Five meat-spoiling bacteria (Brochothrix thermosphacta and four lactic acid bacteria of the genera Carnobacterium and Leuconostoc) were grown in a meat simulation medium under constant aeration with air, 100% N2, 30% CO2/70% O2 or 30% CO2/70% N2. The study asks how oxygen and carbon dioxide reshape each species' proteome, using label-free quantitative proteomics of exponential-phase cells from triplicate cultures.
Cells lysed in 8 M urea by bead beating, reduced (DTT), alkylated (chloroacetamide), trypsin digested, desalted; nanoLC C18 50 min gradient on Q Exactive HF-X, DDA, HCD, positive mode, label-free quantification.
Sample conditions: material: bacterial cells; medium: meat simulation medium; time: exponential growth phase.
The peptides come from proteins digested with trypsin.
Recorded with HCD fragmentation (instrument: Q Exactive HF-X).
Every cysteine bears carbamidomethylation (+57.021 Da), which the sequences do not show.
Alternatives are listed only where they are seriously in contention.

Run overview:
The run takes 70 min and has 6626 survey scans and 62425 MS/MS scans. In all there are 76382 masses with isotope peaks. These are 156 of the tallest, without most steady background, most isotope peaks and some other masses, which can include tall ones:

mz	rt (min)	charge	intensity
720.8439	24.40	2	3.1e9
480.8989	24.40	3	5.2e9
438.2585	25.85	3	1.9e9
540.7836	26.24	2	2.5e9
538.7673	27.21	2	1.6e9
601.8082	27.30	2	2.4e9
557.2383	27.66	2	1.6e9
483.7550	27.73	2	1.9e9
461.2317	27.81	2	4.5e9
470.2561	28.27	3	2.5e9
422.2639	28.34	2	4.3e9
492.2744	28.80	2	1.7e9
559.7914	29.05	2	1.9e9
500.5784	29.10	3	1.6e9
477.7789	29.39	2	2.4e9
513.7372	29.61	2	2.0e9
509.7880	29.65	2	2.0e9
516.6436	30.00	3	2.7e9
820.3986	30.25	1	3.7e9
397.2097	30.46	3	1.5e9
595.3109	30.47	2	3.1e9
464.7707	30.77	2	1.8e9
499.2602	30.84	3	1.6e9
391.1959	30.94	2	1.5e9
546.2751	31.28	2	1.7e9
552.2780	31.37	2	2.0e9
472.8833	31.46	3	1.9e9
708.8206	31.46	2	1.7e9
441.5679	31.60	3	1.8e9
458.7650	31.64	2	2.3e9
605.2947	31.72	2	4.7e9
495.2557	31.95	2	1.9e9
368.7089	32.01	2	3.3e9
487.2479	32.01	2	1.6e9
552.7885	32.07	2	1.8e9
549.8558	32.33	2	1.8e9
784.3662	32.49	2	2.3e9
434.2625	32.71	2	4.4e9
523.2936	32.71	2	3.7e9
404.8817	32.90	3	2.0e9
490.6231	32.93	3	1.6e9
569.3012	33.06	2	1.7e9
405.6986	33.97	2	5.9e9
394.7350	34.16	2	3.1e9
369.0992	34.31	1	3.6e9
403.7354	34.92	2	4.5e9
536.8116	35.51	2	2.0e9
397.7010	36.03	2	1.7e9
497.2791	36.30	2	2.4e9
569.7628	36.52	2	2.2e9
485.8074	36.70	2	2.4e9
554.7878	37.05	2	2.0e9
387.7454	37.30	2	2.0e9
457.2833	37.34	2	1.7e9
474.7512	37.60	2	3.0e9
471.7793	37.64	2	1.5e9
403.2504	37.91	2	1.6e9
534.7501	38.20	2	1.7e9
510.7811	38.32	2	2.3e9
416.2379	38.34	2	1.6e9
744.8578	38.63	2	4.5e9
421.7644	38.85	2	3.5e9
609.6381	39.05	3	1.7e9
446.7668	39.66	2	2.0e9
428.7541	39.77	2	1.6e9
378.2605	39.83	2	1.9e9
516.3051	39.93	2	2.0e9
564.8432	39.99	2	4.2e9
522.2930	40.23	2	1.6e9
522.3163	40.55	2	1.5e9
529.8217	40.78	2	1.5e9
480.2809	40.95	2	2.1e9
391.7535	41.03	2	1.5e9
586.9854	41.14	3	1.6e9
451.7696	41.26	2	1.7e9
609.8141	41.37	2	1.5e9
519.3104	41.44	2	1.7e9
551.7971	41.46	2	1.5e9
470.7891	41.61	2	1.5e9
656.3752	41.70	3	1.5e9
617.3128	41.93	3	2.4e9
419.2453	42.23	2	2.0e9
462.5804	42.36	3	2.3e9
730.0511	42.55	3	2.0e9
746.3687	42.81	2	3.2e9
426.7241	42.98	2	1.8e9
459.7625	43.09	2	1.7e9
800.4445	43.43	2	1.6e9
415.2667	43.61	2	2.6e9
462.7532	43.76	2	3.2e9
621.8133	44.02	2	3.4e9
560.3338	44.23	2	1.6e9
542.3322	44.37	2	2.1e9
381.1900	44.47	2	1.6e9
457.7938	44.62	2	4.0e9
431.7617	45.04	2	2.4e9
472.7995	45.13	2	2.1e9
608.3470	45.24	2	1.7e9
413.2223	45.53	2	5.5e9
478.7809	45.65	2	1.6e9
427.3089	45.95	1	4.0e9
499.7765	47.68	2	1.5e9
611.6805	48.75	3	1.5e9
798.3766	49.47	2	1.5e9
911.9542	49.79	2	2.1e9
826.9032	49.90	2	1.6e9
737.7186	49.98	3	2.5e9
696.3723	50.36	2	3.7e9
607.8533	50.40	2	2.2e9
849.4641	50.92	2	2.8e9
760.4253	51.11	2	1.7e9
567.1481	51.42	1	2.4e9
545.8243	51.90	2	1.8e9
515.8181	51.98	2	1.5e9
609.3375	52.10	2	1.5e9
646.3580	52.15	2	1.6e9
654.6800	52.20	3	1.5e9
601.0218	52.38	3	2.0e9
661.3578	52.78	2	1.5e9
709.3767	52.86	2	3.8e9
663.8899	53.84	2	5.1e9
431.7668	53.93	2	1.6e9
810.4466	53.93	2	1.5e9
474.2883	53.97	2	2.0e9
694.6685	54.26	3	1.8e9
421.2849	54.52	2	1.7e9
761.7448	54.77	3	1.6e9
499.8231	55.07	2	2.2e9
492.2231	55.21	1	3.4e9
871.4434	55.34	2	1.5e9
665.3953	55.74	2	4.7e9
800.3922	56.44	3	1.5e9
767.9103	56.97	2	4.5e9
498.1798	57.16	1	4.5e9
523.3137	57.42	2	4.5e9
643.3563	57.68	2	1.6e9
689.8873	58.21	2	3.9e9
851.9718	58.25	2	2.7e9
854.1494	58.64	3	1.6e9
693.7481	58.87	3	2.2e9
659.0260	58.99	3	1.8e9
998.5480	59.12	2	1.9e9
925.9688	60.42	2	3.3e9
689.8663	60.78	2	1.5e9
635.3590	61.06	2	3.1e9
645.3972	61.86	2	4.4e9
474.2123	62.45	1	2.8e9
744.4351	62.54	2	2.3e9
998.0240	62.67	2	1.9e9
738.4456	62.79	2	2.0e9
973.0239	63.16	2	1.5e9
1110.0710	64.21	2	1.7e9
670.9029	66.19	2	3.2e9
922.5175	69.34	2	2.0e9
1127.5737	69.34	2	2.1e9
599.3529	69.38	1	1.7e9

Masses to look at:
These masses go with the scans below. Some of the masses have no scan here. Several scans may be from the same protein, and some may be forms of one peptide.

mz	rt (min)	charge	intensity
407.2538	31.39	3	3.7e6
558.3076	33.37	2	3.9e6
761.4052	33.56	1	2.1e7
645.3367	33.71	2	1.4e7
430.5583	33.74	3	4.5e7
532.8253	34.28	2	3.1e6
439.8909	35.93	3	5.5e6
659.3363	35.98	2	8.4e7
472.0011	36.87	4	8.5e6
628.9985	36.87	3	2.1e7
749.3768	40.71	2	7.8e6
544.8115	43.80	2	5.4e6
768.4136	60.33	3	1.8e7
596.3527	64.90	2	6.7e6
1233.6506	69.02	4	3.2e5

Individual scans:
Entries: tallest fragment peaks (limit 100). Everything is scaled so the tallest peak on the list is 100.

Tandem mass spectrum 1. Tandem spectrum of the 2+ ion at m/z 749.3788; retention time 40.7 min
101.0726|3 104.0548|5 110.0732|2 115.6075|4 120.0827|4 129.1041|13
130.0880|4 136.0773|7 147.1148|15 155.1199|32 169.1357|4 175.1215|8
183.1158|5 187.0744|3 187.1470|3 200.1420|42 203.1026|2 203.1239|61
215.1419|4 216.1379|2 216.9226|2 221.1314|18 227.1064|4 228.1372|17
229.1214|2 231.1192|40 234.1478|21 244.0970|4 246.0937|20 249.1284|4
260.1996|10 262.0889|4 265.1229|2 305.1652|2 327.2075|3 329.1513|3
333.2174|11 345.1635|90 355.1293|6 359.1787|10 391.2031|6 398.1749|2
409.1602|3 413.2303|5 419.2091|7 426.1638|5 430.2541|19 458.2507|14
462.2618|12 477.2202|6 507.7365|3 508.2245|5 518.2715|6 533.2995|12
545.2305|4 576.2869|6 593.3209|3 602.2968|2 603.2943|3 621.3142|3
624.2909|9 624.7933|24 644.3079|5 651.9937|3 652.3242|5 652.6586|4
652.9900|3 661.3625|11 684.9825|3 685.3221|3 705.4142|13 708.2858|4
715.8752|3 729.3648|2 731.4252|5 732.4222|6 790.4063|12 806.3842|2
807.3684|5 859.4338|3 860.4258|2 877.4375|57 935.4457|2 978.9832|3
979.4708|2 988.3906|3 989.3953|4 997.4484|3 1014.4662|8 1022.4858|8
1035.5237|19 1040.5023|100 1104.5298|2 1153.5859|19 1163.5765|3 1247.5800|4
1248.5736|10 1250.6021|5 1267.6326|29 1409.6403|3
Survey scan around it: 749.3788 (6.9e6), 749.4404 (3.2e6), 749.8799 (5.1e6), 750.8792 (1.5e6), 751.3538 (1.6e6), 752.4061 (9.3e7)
Candidates, best first: {"VMNIYSEQAEVSK": "99%"}
Ions assigned: 101.0726 -> immonium Q, 104.0548 -> immonium M, 129.1041 -> y1-H2O, 130.0880 -> y1-NH3, 136.0773 -> immonium Y, 147.1148 -> y1, 200.1420 -> int(NI-CO), 203.1239 -> a2, 216.1379 -> y2-H2O, 228.1372 -> int(NI), 229.1214 -> int(EV), 231.1192 -> b2, 234.1478 -> y2, 246.0937 -> int(MN), 329.1513 -> int(EQA), 333.2174 -> y3, 345.1635 -> b3, 359.1787 -> int(MNI), 391.2031 -> int(NIY), 430.2541 -> a4, 458.2507 -> b4, 462.2618 -> y4, 533.2995 -> y5, 593.3209 -> a5, 621.3142 -> b5, 661.3625 -> y6, 790.4063 -> y7, 859.4338 -> y8-H2O, 877.4375 -> y8, 1022.4858 -> y9-H2O, 1040.5023 -> y9, 1153.5859 -> y10, 1247.5800 -> b11-NH3, 1250.6021 -> y11-NH3, 1267.6326 -> y11

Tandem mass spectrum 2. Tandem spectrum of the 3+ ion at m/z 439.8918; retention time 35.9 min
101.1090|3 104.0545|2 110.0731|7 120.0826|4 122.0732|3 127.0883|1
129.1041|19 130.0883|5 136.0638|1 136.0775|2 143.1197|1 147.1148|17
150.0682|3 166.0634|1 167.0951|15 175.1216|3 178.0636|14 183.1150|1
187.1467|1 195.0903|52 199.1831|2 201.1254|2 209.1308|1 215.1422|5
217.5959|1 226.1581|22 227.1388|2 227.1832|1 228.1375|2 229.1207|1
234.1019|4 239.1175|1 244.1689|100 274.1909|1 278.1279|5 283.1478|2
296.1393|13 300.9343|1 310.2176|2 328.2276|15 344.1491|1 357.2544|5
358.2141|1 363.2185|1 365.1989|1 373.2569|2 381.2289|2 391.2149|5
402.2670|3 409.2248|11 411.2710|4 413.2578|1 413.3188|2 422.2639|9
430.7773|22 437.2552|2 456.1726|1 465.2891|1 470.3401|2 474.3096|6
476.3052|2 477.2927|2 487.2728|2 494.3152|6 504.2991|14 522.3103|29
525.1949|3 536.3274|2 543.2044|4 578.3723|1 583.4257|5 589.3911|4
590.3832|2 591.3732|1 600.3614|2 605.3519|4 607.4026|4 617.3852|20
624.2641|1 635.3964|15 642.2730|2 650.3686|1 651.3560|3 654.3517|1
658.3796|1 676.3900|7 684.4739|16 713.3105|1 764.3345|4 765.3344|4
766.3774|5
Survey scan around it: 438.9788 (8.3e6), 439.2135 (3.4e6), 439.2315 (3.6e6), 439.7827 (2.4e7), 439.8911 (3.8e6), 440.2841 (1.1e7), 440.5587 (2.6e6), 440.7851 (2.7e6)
Candidates, best first: {"HSACSVAMTVVR": "90%"}
Ions assigned: 104.0545 -> immonium M, 110.0731 -> immonium H, 175.1216 -> y1, 274.1909 -> y2, 278.1279 -> b3-H2O, 296.1393 -> b3, 373.2569 -> y3, 456.1726 -> b4, 474.3096 -> y4, 525.1949 -> b5-H2O, 543.2044 -> b5, 605.3519 -> y5, 624.2641 -> b6-H2O, 642.2730 -> b6, 658.3796 -> y6-H2O, 676.3900 -> y6, 713.3105 -> b7
Likely co-fragmented peptide: GHTLLIPK/2 at m/z 439.78, with 147.1148 -> y1, 195.0903 -> b2, 244.1689 -> y2, 357.2544 -> y3, 409.2248 -> b4, 470.3401 -> y4, 522.3103 -> b5, 583.4257 -> y5, 635.3964 -> b6, 684.4739 -> y6

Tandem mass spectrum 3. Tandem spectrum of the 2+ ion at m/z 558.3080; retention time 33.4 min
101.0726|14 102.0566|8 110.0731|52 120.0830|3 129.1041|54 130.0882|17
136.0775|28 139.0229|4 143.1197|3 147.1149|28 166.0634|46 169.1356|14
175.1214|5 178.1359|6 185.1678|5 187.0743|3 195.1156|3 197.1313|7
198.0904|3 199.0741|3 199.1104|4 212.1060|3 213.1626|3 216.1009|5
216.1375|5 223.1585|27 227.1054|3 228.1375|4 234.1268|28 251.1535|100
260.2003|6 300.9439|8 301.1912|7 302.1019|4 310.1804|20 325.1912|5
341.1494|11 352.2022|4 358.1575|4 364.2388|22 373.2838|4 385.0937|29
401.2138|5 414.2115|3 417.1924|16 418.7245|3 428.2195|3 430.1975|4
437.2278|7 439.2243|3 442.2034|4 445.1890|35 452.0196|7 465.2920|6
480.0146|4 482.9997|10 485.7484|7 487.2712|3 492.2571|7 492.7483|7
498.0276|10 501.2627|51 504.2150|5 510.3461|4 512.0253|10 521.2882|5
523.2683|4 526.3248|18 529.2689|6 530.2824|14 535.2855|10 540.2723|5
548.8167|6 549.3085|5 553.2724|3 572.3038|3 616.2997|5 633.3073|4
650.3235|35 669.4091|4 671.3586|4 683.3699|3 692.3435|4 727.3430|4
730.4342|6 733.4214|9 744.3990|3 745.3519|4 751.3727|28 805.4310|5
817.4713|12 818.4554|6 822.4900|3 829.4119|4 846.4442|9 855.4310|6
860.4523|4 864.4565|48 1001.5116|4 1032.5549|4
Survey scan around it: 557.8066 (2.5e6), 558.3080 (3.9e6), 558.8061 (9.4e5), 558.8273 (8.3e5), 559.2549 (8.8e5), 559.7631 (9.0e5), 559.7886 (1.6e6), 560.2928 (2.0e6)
Candidates, best first: {"IHLTPNEYK at M+1": "99%"}
Ions assigned: 102.0566 -> immonium E, 110.0731 -> immonium H, 129.1041 -> y1-H2O, 130.0882 -> y1-NH3, 136.0775 -> immonium Y, 147.1149 -> y1, 199.1104 -> int(TP), 212.1060 -> int(PN), 223.1585 -> a2, 251.1535 -> b2, 310.1804 -> y2, 341.1494 -> int(PNE), 352.2022 -> int(HLT), 364.2388 -> b3, 439.2243 -> y3, 465.2920 -> b4, 492.2571 -> y8-H2O 2+, 492.7483 -> y8-NH3 2+, 501.2627 -> y8 2+, 504.2150 -> int(PNEY), 553.2724 -> y4, 650.3235 -> y5, 751.3727 -> y6, 805.4310 -> b7, 846.4442 -> y7-H2O, 864.4565 -> y7, 1001.5116 -> y8

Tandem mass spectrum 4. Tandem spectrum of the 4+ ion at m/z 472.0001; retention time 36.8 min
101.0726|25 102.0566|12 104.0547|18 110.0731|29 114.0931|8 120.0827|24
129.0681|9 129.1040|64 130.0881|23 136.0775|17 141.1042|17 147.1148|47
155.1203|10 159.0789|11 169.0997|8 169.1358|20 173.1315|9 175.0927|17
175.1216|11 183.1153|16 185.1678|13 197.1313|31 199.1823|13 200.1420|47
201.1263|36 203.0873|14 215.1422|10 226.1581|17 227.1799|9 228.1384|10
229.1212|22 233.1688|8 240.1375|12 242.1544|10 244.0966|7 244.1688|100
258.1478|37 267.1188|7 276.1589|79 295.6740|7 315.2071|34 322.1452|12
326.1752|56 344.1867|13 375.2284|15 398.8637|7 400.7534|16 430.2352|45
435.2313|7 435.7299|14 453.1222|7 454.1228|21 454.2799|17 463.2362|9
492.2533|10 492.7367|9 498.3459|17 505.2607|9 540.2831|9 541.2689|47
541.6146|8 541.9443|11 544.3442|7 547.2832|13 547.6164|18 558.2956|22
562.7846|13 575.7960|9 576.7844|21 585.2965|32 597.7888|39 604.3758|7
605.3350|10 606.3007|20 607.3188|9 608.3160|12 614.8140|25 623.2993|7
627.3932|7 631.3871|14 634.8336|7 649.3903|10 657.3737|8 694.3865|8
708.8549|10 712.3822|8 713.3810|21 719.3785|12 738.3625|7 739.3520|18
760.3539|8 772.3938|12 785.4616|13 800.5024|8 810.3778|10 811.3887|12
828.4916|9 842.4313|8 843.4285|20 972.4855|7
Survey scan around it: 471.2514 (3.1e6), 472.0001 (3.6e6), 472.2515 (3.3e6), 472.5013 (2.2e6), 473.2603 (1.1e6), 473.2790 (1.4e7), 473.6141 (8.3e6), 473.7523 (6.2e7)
Candidates, best first: {"NIQIHGIHEADVQDAPK": "99%"}
Ions assigned: 101.0726 -> immonium Q, 102.0566 -> immonium E, 110.0731 -> immonium H, 129.1040 -> y1-H2O, 130.0881 -> y1-NH3, 147.1148 -> y1, 200.1420 -> a2, 226.1581 -> y2-H2O, 228.1384 -> b2, 244.1688 -> y2, 315.2071 -> y3, 430.2352 -> y4, 540.2831 -> y5-H2O, 541.2689 -> y5-NH3, 558.2956 -> y5, 606.3007 -> b11-NH3 2+, 614.8140 -> b11 2+, 708.8549 -> y13 2+, 719.3785 -> b13-H2O 2+, 772.3938 -> y7, 843.4285 -> y8

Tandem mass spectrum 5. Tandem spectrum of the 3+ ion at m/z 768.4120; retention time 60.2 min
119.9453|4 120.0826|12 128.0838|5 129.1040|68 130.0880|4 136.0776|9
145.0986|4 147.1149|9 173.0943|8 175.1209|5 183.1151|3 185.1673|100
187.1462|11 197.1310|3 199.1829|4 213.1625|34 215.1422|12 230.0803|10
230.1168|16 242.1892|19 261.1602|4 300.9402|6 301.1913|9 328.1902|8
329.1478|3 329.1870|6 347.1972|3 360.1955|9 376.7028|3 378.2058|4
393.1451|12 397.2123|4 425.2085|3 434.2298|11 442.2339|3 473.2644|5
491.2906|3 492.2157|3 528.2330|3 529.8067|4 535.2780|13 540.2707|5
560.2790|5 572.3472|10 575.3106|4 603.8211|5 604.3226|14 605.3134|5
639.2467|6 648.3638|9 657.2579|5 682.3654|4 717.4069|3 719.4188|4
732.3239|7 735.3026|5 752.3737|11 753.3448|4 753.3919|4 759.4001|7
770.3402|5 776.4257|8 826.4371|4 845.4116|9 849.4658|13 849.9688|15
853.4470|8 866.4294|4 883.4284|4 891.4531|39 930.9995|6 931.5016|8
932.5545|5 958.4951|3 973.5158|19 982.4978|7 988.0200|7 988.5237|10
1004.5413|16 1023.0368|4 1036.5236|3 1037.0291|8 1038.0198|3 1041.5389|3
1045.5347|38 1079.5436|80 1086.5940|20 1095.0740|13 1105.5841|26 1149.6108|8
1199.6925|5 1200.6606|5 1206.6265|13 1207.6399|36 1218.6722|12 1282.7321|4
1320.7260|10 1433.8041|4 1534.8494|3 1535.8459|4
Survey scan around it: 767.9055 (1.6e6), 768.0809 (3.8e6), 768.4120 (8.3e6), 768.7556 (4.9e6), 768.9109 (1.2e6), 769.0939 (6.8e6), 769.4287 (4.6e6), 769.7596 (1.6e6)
Candidates, best first: {"IVDNYYTLIKPETPFFWR at M+1": "99%"}
Ions assigned: 120.0826 -> immonium F, 136.0776 -> immonium Y, 175.1209 -> y1, 185.1673 -> a2, 187.1462 -> int(TL-CO), 197.1310 -> int(TL-H2O), 213.1625 -> b2, 215.1422 -> int(TL), 230.0803 -> int(DN), 242.1892 -> int(IK), 328.1902 -> b3, 329.1478 -> int(VDN), 360.1955 -> int(YTL-H2O), 376.7028 -> y5 2+, 378.2058 -> int(YTL), 393.1451 -> int(DNY), 425.2085 -> b4-NH3, 442.2339 -> b4, 491.2906 -> int(YTLI), 492.2157 -> int(VDNY), 540.2707 -> y8 2+, 604.3226 -> y9 2+, 717.4069 -> y11 2+, 849.4658 -> y13 2+, 849.9688 -> y13 2+ M+1, 853.4470 -> y6, 930.9995 -> y14 2+, 931.5016 -> y14 2+ M+1, 982.4978 -> b8, 988.0200 -> y15 2+, 988.5237 -> y15 2+ M+1, 1036.5236 -> y16-H2O 2+, 1037.0291 -> y16-NH3 2+, 1045.5347 -> y16 2+, 1079.5436 -> y8, 1095.0740 -> y17 2+, 1207.6399 -> y9, 1320.7260 -> b11, 1433.8041 -> y11, 1534.8494 -> y12, 1535.8459 -> y12 M+1

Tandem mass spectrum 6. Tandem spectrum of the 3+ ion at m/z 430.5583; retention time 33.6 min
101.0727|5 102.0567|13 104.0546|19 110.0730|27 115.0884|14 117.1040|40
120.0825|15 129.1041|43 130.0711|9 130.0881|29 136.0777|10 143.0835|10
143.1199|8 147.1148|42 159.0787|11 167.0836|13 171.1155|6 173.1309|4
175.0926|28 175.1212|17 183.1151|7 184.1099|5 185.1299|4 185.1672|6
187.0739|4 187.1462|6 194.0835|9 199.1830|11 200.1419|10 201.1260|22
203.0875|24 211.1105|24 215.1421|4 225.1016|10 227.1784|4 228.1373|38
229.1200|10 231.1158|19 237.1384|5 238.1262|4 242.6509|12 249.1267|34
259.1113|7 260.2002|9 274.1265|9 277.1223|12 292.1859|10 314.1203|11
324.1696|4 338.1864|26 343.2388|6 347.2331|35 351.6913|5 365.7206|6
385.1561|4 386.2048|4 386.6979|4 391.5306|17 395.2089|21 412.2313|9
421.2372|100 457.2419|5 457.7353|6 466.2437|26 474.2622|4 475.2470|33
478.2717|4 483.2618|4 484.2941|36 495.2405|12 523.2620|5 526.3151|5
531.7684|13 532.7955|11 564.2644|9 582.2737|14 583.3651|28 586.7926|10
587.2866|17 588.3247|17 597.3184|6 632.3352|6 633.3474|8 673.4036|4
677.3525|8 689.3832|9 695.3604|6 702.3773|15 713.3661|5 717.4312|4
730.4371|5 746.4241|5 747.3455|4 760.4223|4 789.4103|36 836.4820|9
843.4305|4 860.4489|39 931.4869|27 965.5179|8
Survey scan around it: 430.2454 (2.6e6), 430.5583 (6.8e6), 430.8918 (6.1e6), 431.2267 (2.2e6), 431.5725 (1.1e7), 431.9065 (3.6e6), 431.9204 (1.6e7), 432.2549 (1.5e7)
Candidates, best first: {"VQMAASNLHYR": "99%"}
Ions assigned: 101.0727 -> immonium Q, 104.0546 -> immonium M, 110.0730 -> immonium H, 136.0777 -> immonium Y, 175.1212 -> y1, 200.1419 -> a2, 211.1105 -> b2-NH3, 228.1373 -> b2, 238.1262 -> y3 2+, 274.1265 -> int(MAA), 338.1864 -> y2, 351.6913 -> y5 2+, 386.2048 -> y6-H2O 2+, 386.6979 -> y6-NH3 2+, 395.2089 -> y6 2+, 457.2419 -> y8-H2O 2+, 457.7353 -> y8-NH3 2+, 466.2437 -> y8 2+, 475.2470 -> y3, 531.7684 -> y9 2+, 586.7926 -> y10-H2O 2+, 587.2866 -> y10-NH3 2+, 702.3773 -> y5, 789.4103 -> y6, 860.4489 -> y7, 931.4869 -> y8

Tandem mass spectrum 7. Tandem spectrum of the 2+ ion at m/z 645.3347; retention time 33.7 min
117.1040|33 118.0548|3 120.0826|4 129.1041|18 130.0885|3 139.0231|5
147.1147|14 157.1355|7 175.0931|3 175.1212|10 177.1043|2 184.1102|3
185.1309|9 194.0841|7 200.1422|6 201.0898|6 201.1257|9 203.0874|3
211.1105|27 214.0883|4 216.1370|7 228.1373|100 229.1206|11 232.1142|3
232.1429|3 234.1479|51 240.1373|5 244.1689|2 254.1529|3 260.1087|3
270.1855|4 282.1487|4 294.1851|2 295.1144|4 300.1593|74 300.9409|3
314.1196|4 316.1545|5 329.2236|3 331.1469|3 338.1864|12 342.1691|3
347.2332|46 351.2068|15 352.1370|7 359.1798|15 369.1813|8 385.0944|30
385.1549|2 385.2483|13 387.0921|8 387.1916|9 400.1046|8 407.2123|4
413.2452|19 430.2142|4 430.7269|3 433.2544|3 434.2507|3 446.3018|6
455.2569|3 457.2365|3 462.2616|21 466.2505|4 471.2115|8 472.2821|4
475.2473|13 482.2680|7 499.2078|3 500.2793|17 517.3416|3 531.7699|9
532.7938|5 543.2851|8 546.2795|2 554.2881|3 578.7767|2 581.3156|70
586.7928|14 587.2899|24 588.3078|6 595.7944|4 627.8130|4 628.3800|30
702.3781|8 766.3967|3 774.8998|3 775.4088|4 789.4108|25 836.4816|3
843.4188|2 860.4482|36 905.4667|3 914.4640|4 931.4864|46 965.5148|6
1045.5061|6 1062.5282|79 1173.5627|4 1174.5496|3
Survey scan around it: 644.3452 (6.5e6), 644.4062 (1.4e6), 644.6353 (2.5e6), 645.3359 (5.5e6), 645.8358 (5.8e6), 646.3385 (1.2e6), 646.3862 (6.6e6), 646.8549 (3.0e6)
Same neutral mass as scan 6, at another charge and at about the same time. The peaks in common include that scan's y2, y3, y5, y6, y7, y8, y8 2+ and y9 2+.
Candidates, best first: {"VQMAASNLHYR": "99%"}
Ions assigned: 175.1212 -> y1, 200.1422 -> a2, 211.1105 -> b2-NH3, 228.1373 -> b2, 331.1469 -> int(QMA), 338.1864 -> y2, 359.1798 -> b3, 430.2142 -> b4, 430.7269 -> y7 2+, 457.2365 -> y8-H2O 2+, 466.2505 -> y8 2+, 475.2473 -> y3, 531.7699 -> y9 2+, 586.7928 -> y10-H2O 2+, 587.2899 -> y10-NH3 2+, 595.7944 -> y10 2+, 702.3781 -> y5, 789.4108 -> y6, 843.4188 -> y7-NH3, 860.4482 -> y7, 914.4640 -> y8-NH3, 931.4864 -> y8, 1045.5061 -> y9-NH3, 1062.5282 -> y9, 1173.5627 -> y10-NH3

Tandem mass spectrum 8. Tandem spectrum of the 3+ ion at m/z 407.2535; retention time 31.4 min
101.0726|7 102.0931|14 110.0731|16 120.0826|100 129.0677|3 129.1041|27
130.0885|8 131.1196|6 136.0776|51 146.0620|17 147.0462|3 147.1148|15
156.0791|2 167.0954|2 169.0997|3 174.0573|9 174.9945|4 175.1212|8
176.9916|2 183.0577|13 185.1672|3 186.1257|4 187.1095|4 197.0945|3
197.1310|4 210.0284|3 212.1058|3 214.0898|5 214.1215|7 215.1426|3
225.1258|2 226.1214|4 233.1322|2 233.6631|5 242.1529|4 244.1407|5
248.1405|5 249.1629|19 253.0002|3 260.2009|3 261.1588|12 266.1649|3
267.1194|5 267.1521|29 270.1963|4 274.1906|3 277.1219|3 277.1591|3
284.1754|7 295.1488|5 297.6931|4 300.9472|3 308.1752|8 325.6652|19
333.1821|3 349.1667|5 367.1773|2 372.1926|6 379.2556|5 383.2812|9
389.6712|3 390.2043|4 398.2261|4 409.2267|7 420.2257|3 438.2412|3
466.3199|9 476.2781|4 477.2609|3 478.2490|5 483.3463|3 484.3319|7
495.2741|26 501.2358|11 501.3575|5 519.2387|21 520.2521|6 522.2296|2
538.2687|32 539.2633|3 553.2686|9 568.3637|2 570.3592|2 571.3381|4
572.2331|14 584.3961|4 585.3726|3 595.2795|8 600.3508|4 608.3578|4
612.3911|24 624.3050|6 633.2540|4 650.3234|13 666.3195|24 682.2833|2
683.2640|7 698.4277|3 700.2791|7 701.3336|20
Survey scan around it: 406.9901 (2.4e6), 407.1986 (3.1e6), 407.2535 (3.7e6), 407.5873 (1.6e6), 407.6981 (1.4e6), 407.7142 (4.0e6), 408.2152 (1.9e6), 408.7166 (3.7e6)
Candidates, best first: {"RLLTQLPNHK": "99%"}
Ions assigned: 101.0726 -> immonium Q, 110.0731 -> immonium H, 129.1041 -> y1-H2O, 130.0885 -> y1-NH3, 147.1148 -> y1, 233.6631 -> b4-H2O 2+, 248.1405 -> y4 2+, 266.1649 -> y2-H2O, 267.1521 -> y2-NH3, 270.1963 -> b2, 284.1754 -> y2, 297.6931 -> b5-H2O 2+, 383.2812 -> b3, 466.3199 -> b4-H2O, 477.2609 -> y4-H2O, 478.2490 -> y4-NH3, 484.3319 -> b4, 495.2741 -> y4, 584.3961 -> a5, 608.3578 -> y5, 612.3911 -> b5

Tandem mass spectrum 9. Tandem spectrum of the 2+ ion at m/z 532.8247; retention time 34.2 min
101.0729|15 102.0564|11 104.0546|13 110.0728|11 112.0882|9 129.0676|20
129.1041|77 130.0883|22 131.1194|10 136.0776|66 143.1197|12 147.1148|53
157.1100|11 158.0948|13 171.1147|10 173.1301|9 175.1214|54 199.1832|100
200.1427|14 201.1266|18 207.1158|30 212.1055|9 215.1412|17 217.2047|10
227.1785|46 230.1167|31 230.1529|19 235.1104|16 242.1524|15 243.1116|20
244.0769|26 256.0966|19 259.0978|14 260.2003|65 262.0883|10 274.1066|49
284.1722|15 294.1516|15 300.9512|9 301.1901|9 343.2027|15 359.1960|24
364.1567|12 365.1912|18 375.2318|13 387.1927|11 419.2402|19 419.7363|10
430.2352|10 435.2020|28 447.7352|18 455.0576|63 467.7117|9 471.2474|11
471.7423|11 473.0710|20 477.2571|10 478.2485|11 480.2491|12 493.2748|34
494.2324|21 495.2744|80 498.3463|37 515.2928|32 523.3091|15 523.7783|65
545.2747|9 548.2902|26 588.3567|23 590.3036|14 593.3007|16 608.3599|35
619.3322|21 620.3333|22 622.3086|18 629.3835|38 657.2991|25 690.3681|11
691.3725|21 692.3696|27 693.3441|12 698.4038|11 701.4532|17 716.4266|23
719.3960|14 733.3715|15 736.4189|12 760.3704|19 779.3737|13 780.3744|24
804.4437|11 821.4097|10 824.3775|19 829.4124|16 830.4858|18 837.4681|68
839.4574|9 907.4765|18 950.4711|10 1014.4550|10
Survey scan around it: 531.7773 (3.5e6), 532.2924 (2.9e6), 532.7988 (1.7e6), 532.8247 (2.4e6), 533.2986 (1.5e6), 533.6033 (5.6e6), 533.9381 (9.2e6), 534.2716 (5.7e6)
Candidates, best first: {"LLTQLPNHK at M+1": "99%"}
Ions assigned: 101.0729 -> immonium Q, 110.0728 -> immonium H, 129.1041 -> y1-H2O, 130.0883 -> y1-NH3, 147.1148 -> y1, 199.1832 -> a2, 227.1785 -> b2, 284.1722 -> y2, 343.2027 -> int(LTQ), 419.2402 -> y7 2+, 478.2485 -> y4-NH3, 495.2744 -> y4, 608.3599 -> y5, 719.3960 -> y6-NH3, 736.4189 -> y6, 837.4681 -> y7

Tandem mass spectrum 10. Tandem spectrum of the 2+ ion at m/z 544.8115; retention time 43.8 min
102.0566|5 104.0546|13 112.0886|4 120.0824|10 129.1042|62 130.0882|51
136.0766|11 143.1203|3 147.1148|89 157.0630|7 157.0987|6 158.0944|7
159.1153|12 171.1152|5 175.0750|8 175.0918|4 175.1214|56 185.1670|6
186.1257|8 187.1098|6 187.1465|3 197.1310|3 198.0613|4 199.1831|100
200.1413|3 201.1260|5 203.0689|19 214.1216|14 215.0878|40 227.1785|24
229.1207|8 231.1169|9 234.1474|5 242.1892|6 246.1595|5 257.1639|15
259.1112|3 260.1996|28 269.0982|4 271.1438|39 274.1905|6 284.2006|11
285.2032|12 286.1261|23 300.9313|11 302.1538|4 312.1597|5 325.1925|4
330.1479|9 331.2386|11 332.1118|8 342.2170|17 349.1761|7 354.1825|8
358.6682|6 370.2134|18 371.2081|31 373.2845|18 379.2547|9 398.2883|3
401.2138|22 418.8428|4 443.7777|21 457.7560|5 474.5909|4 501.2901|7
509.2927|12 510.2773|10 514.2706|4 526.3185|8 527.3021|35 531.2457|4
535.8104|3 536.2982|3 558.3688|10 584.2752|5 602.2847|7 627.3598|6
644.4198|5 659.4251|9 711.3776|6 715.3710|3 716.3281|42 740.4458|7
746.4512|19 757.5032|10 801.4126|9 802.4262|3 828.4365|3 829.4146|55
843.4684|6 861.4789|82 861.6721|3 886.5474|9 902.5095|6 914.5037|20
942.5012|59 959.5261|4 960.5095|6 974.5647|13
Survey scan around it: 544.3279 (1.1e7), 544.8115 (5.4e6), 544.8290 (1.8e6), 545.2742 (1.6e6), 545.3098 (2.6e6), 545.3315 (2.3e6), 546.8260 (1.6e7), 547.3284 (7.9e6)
Candidates, best first: {"SDEIRDLLK": "90%"}
Ions assigned: 102.0566 -> immonium E, 112.0886 -> immonium R-NH3, 129.1042 -> y1-H2O, 130.0882 -> y1-NH3, 147.1148 -> y1, 175.0750 -> a2, 203.0689 -> b2, 242.1892 -> y2-H2O, 260.1996 -> y2, 332.1118 -> b3, 358.6682 -> b6 2+, 373.2845 -> y3, 379.2547 -> y6 2+, 443.7777 -> y7 2+, 501.2901 -> y8 2+, 514.2706 -> int(DEIR), 536.2982 -> parent-NH3 2+, 584.2752 -> b5-NH3, 644.4198 -> y5, 716.3281 -> b6, 757.5032 -> y6, 829.4146 -> b7, 886.5474 -> y7, 914.5037 -> a8, 942.5012 -> b8
Likely co-fragmented peptide: IIDSTGGLALK/2 at m/z 544.33, with 227.1785 -> b2, 331.2386 -> y3, 558.3688 -> y6, 746.4512 -> y8, 861.4789 -> y9, 974.5647 -> y10

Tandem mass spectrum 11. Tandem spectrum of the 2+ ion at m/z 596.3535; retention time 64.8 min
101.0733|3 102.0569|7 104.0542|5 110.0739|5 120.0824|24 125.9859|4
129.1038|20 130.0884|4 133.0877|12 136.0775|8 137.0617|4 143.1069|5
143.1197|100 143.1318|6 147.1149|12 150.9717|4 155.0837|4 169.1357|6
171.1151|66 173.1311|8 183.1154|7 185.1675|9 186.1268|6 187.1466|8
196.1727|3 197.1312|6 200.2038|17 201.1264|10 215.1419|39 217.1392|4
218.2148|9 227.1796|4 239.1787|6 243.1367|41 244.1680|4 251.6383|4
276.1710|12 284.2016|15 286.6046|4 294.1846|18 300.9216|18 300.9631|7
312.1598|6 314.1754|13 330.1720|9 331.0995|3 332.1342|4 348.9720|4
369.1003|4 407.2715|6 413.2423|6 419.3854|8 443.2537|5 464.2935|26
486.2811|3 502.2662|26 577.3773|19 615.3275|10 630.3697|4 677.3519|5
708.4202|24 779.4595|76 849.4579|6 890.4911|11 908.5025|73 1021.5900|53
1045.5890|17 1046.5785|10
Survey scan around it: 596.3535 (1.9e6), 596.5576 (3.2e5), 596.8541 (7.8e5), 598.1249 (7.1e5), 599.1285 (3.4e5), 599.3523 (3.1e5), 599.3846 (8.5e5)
Candidates, best first: {"AVIEAMLGLFK": "99%"}
Ions assigned: 102.0569 -> immonium E, 104.0542 -> immonium M, 120.0824 -> immonium F, 129.1038 -> y1-H2O, 130.0884 -> y1-NH3, 143.1197 -> a2, 147.1149 -> y1, 171.1151 -> b2, 215.1419 -> int(IE-CO), 243.1367 -> int(IE), 284.2016 -> b3, 294.1846 -> y2, 314.1754 -> int(IEA), 332.1342 -> int(EAM), 407.2715 -> y3, 413.2423 -> b4, 464.2935 -> y4, 577.3773 -> y5, 615.3275 -> b6, 708.4202 -> y6, 779.4595 -> y7, 890.4911 -> y8-H2O, 908.5025 -> y8, 1021.5900 -> y9, 1045.5890 -> b10

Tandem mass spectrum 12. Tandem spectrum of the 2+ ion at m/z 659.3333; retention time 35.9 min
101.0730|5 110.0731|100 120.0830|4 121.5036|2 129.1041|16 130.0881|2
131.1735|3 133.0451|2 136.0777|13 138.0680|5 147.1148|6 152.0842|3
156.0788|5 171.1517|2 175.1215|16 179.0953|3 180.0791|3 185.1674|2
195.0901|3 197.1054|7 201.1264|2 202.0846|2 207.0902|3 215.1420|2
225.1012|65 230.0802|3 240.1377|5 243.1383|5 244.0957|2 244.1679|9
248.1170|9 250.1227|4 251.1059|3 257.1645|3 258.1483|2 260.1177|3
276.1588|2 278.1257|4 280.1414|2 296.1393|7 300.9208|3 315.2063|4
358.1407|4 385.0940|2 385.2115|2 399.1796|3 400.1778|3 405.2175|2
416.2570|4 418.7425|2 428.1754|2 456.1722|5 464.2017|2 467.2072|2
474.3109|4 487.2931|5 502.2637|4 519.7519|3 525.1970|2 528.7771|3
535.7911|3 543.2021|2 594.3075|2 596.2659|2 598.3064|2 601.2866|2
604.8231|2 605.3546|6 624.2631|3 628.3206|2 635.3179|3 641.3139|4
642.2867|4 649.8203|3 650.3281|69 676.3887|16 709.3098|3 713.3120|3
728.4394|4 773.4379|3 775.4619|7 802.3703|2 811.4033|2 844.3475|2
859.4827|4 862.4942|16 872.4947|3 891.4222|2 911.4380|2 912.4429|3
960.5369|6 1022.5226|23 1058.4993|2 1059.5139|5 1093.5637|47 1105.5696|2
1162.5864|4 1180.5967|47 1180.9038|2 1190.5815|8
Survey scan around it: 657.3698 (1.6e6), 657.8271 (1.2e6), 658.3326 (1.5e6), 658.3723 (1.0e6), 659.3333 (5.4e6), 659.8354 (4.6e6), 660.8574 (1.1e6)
Same neutral mass as scan 2, at another charge and at about the same time. The peaks in common include scan 2's b3, b4, b5, b7, y1, y4, y5 and y6.
Candidates, best first: {"HSACSVAMTVVR": "99%"}
Ions assigned: 110.0731 -> immonium H, 133.0451 -> immonium C(cam), 175.1215 -> y1, 197.1054 -> a2, 201.1264 -> int(TV), 207.0902 -> b2-H2O, 225.1012 -> b2, 240.1377 -> int(SVA-H2O), 257.1645 -> y2-NH3, 258.1483 -> int(SVA), 278.1257 -> b3-H2O, 296.1393 -> b3, 428.1754 -> a4, 456.1722 -> b4, 464.2017 -> b9-H2O 2+, 474.3109 -> y4, 525.1970 -> b5-H2O, 543.2021 -> b5, 605.3546 -> y5, 624.2631 -> b6-H2O, 650.3281 -> parent-H2O 2+, 676.3887 -> y6, 713.3120 -> b7, 775.4619 -> y7, 844.3475 -> b8, 862.4942 -> y8, 1022.5226 -> y9, 1093.5637 -> y10, 1162.5864 -> y11-H2O, 1180.5967 -> y11

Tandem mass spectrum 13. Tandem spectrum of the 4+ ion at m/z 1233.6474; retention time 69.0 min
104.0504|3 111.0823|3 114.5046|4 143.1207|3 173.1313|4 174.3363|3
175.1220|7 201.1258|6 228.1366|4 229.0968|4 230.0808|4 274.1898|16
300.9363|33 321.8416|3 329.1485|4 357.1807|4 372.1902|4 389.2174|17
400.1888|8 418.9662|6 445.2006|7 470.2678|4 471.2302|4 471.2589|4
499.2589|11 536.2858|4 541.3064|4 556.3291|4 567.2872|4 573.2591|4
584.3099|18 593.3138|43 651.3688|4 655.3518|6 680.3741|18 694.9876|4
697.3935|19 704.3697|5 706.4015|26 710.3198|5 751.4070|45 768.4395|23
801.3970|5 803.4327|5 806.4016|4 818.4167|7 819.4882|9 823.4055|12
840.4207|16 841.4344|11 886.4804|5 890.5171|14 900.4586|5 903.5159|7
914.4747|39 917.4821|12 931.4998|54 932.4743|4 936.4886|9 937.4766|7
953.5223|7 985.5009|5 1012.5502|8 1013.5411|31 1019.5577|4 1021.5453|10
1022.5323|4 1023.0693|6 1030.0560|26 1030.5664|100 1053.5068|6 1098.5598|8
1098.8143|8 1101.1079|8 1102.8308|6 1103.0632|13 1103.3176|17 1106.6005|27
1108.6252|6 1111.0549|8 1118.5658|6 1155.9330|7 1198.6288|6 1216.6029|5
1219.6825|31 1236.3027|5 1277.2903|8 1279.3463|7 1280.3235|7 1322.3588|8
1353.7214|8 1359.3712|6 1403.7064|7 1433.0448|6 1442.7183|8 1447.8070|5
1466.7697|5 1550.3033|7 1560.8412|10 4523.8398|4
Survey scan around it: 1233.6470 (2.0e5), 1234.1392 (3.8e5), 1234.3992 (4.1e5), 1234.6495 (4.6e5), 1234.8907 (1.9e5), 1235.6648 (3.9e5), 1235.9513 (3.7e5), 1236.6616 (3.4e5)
Candidates, best first: unassigned

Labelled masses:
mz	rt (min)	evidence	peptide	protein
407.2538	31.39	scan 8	RLLTQLPNHK	DNA polymerase III polC-type (A0AAW9K4N2)
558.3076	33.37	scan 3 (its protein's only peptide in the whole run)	IHLTPNEYK at M+1	Response regulator transcription factor (A0AAW9JXL6) (rests on one peptide)
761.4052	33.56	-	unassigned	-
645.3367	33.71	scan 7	VQMAASNLHYR	cysS
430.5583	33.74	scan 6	VQMAASNLHYR	cysS
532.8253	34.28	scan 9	LLTQLPNHK at M+1	DNA polymerase III polC-type (A0AAW9K4N2)
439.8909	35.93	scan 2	HSACSVAMTVVR	DNA polymerase III polC-type (A0AAW9K4N2)
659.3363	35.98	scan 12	HSACSVAMTVVR	DNA polymerase III polC-type (A0AAW9K4N2)
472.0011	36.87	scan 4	NIQIHGIHEADVQDAPK	DNA polymerase III polC-type (A0AAW9K4N2)
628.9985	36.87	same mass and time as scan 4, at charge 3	NIQIHGIHEADVQDAPK	DNA polymerase III polC-type (A0AAW9K4N2)
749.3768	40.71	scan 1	VMNIYSEQAEVSK	cysS
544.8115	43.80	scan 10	SDEIRDLLK	cysS
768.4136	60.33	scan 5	IVDNYYTLIKPETPFFWR at M+1	DNA polymerase III polC-type (A0AAW9K4N2)
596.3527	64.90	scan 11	AVIEAMLGLFK	cysS
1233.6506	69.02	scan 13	unassigned	-

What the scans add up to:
- Scans 1, 6, 7, 10 and 11: 4 peptides of Cysteine--tRNA ligase (cysS, A0AAW9JV84). These scans cover residues 322-332, 380-403 and 443-451 of its 469 residues.
- Scans 2, 4, 5, 8, 9 and 12: 5 peptides of DNA polymerase III polC-type (RAK27_10810, A0AAW9K4N2). These scans cover residues 19-30, 34-68 and 123-132 of its 180 residues.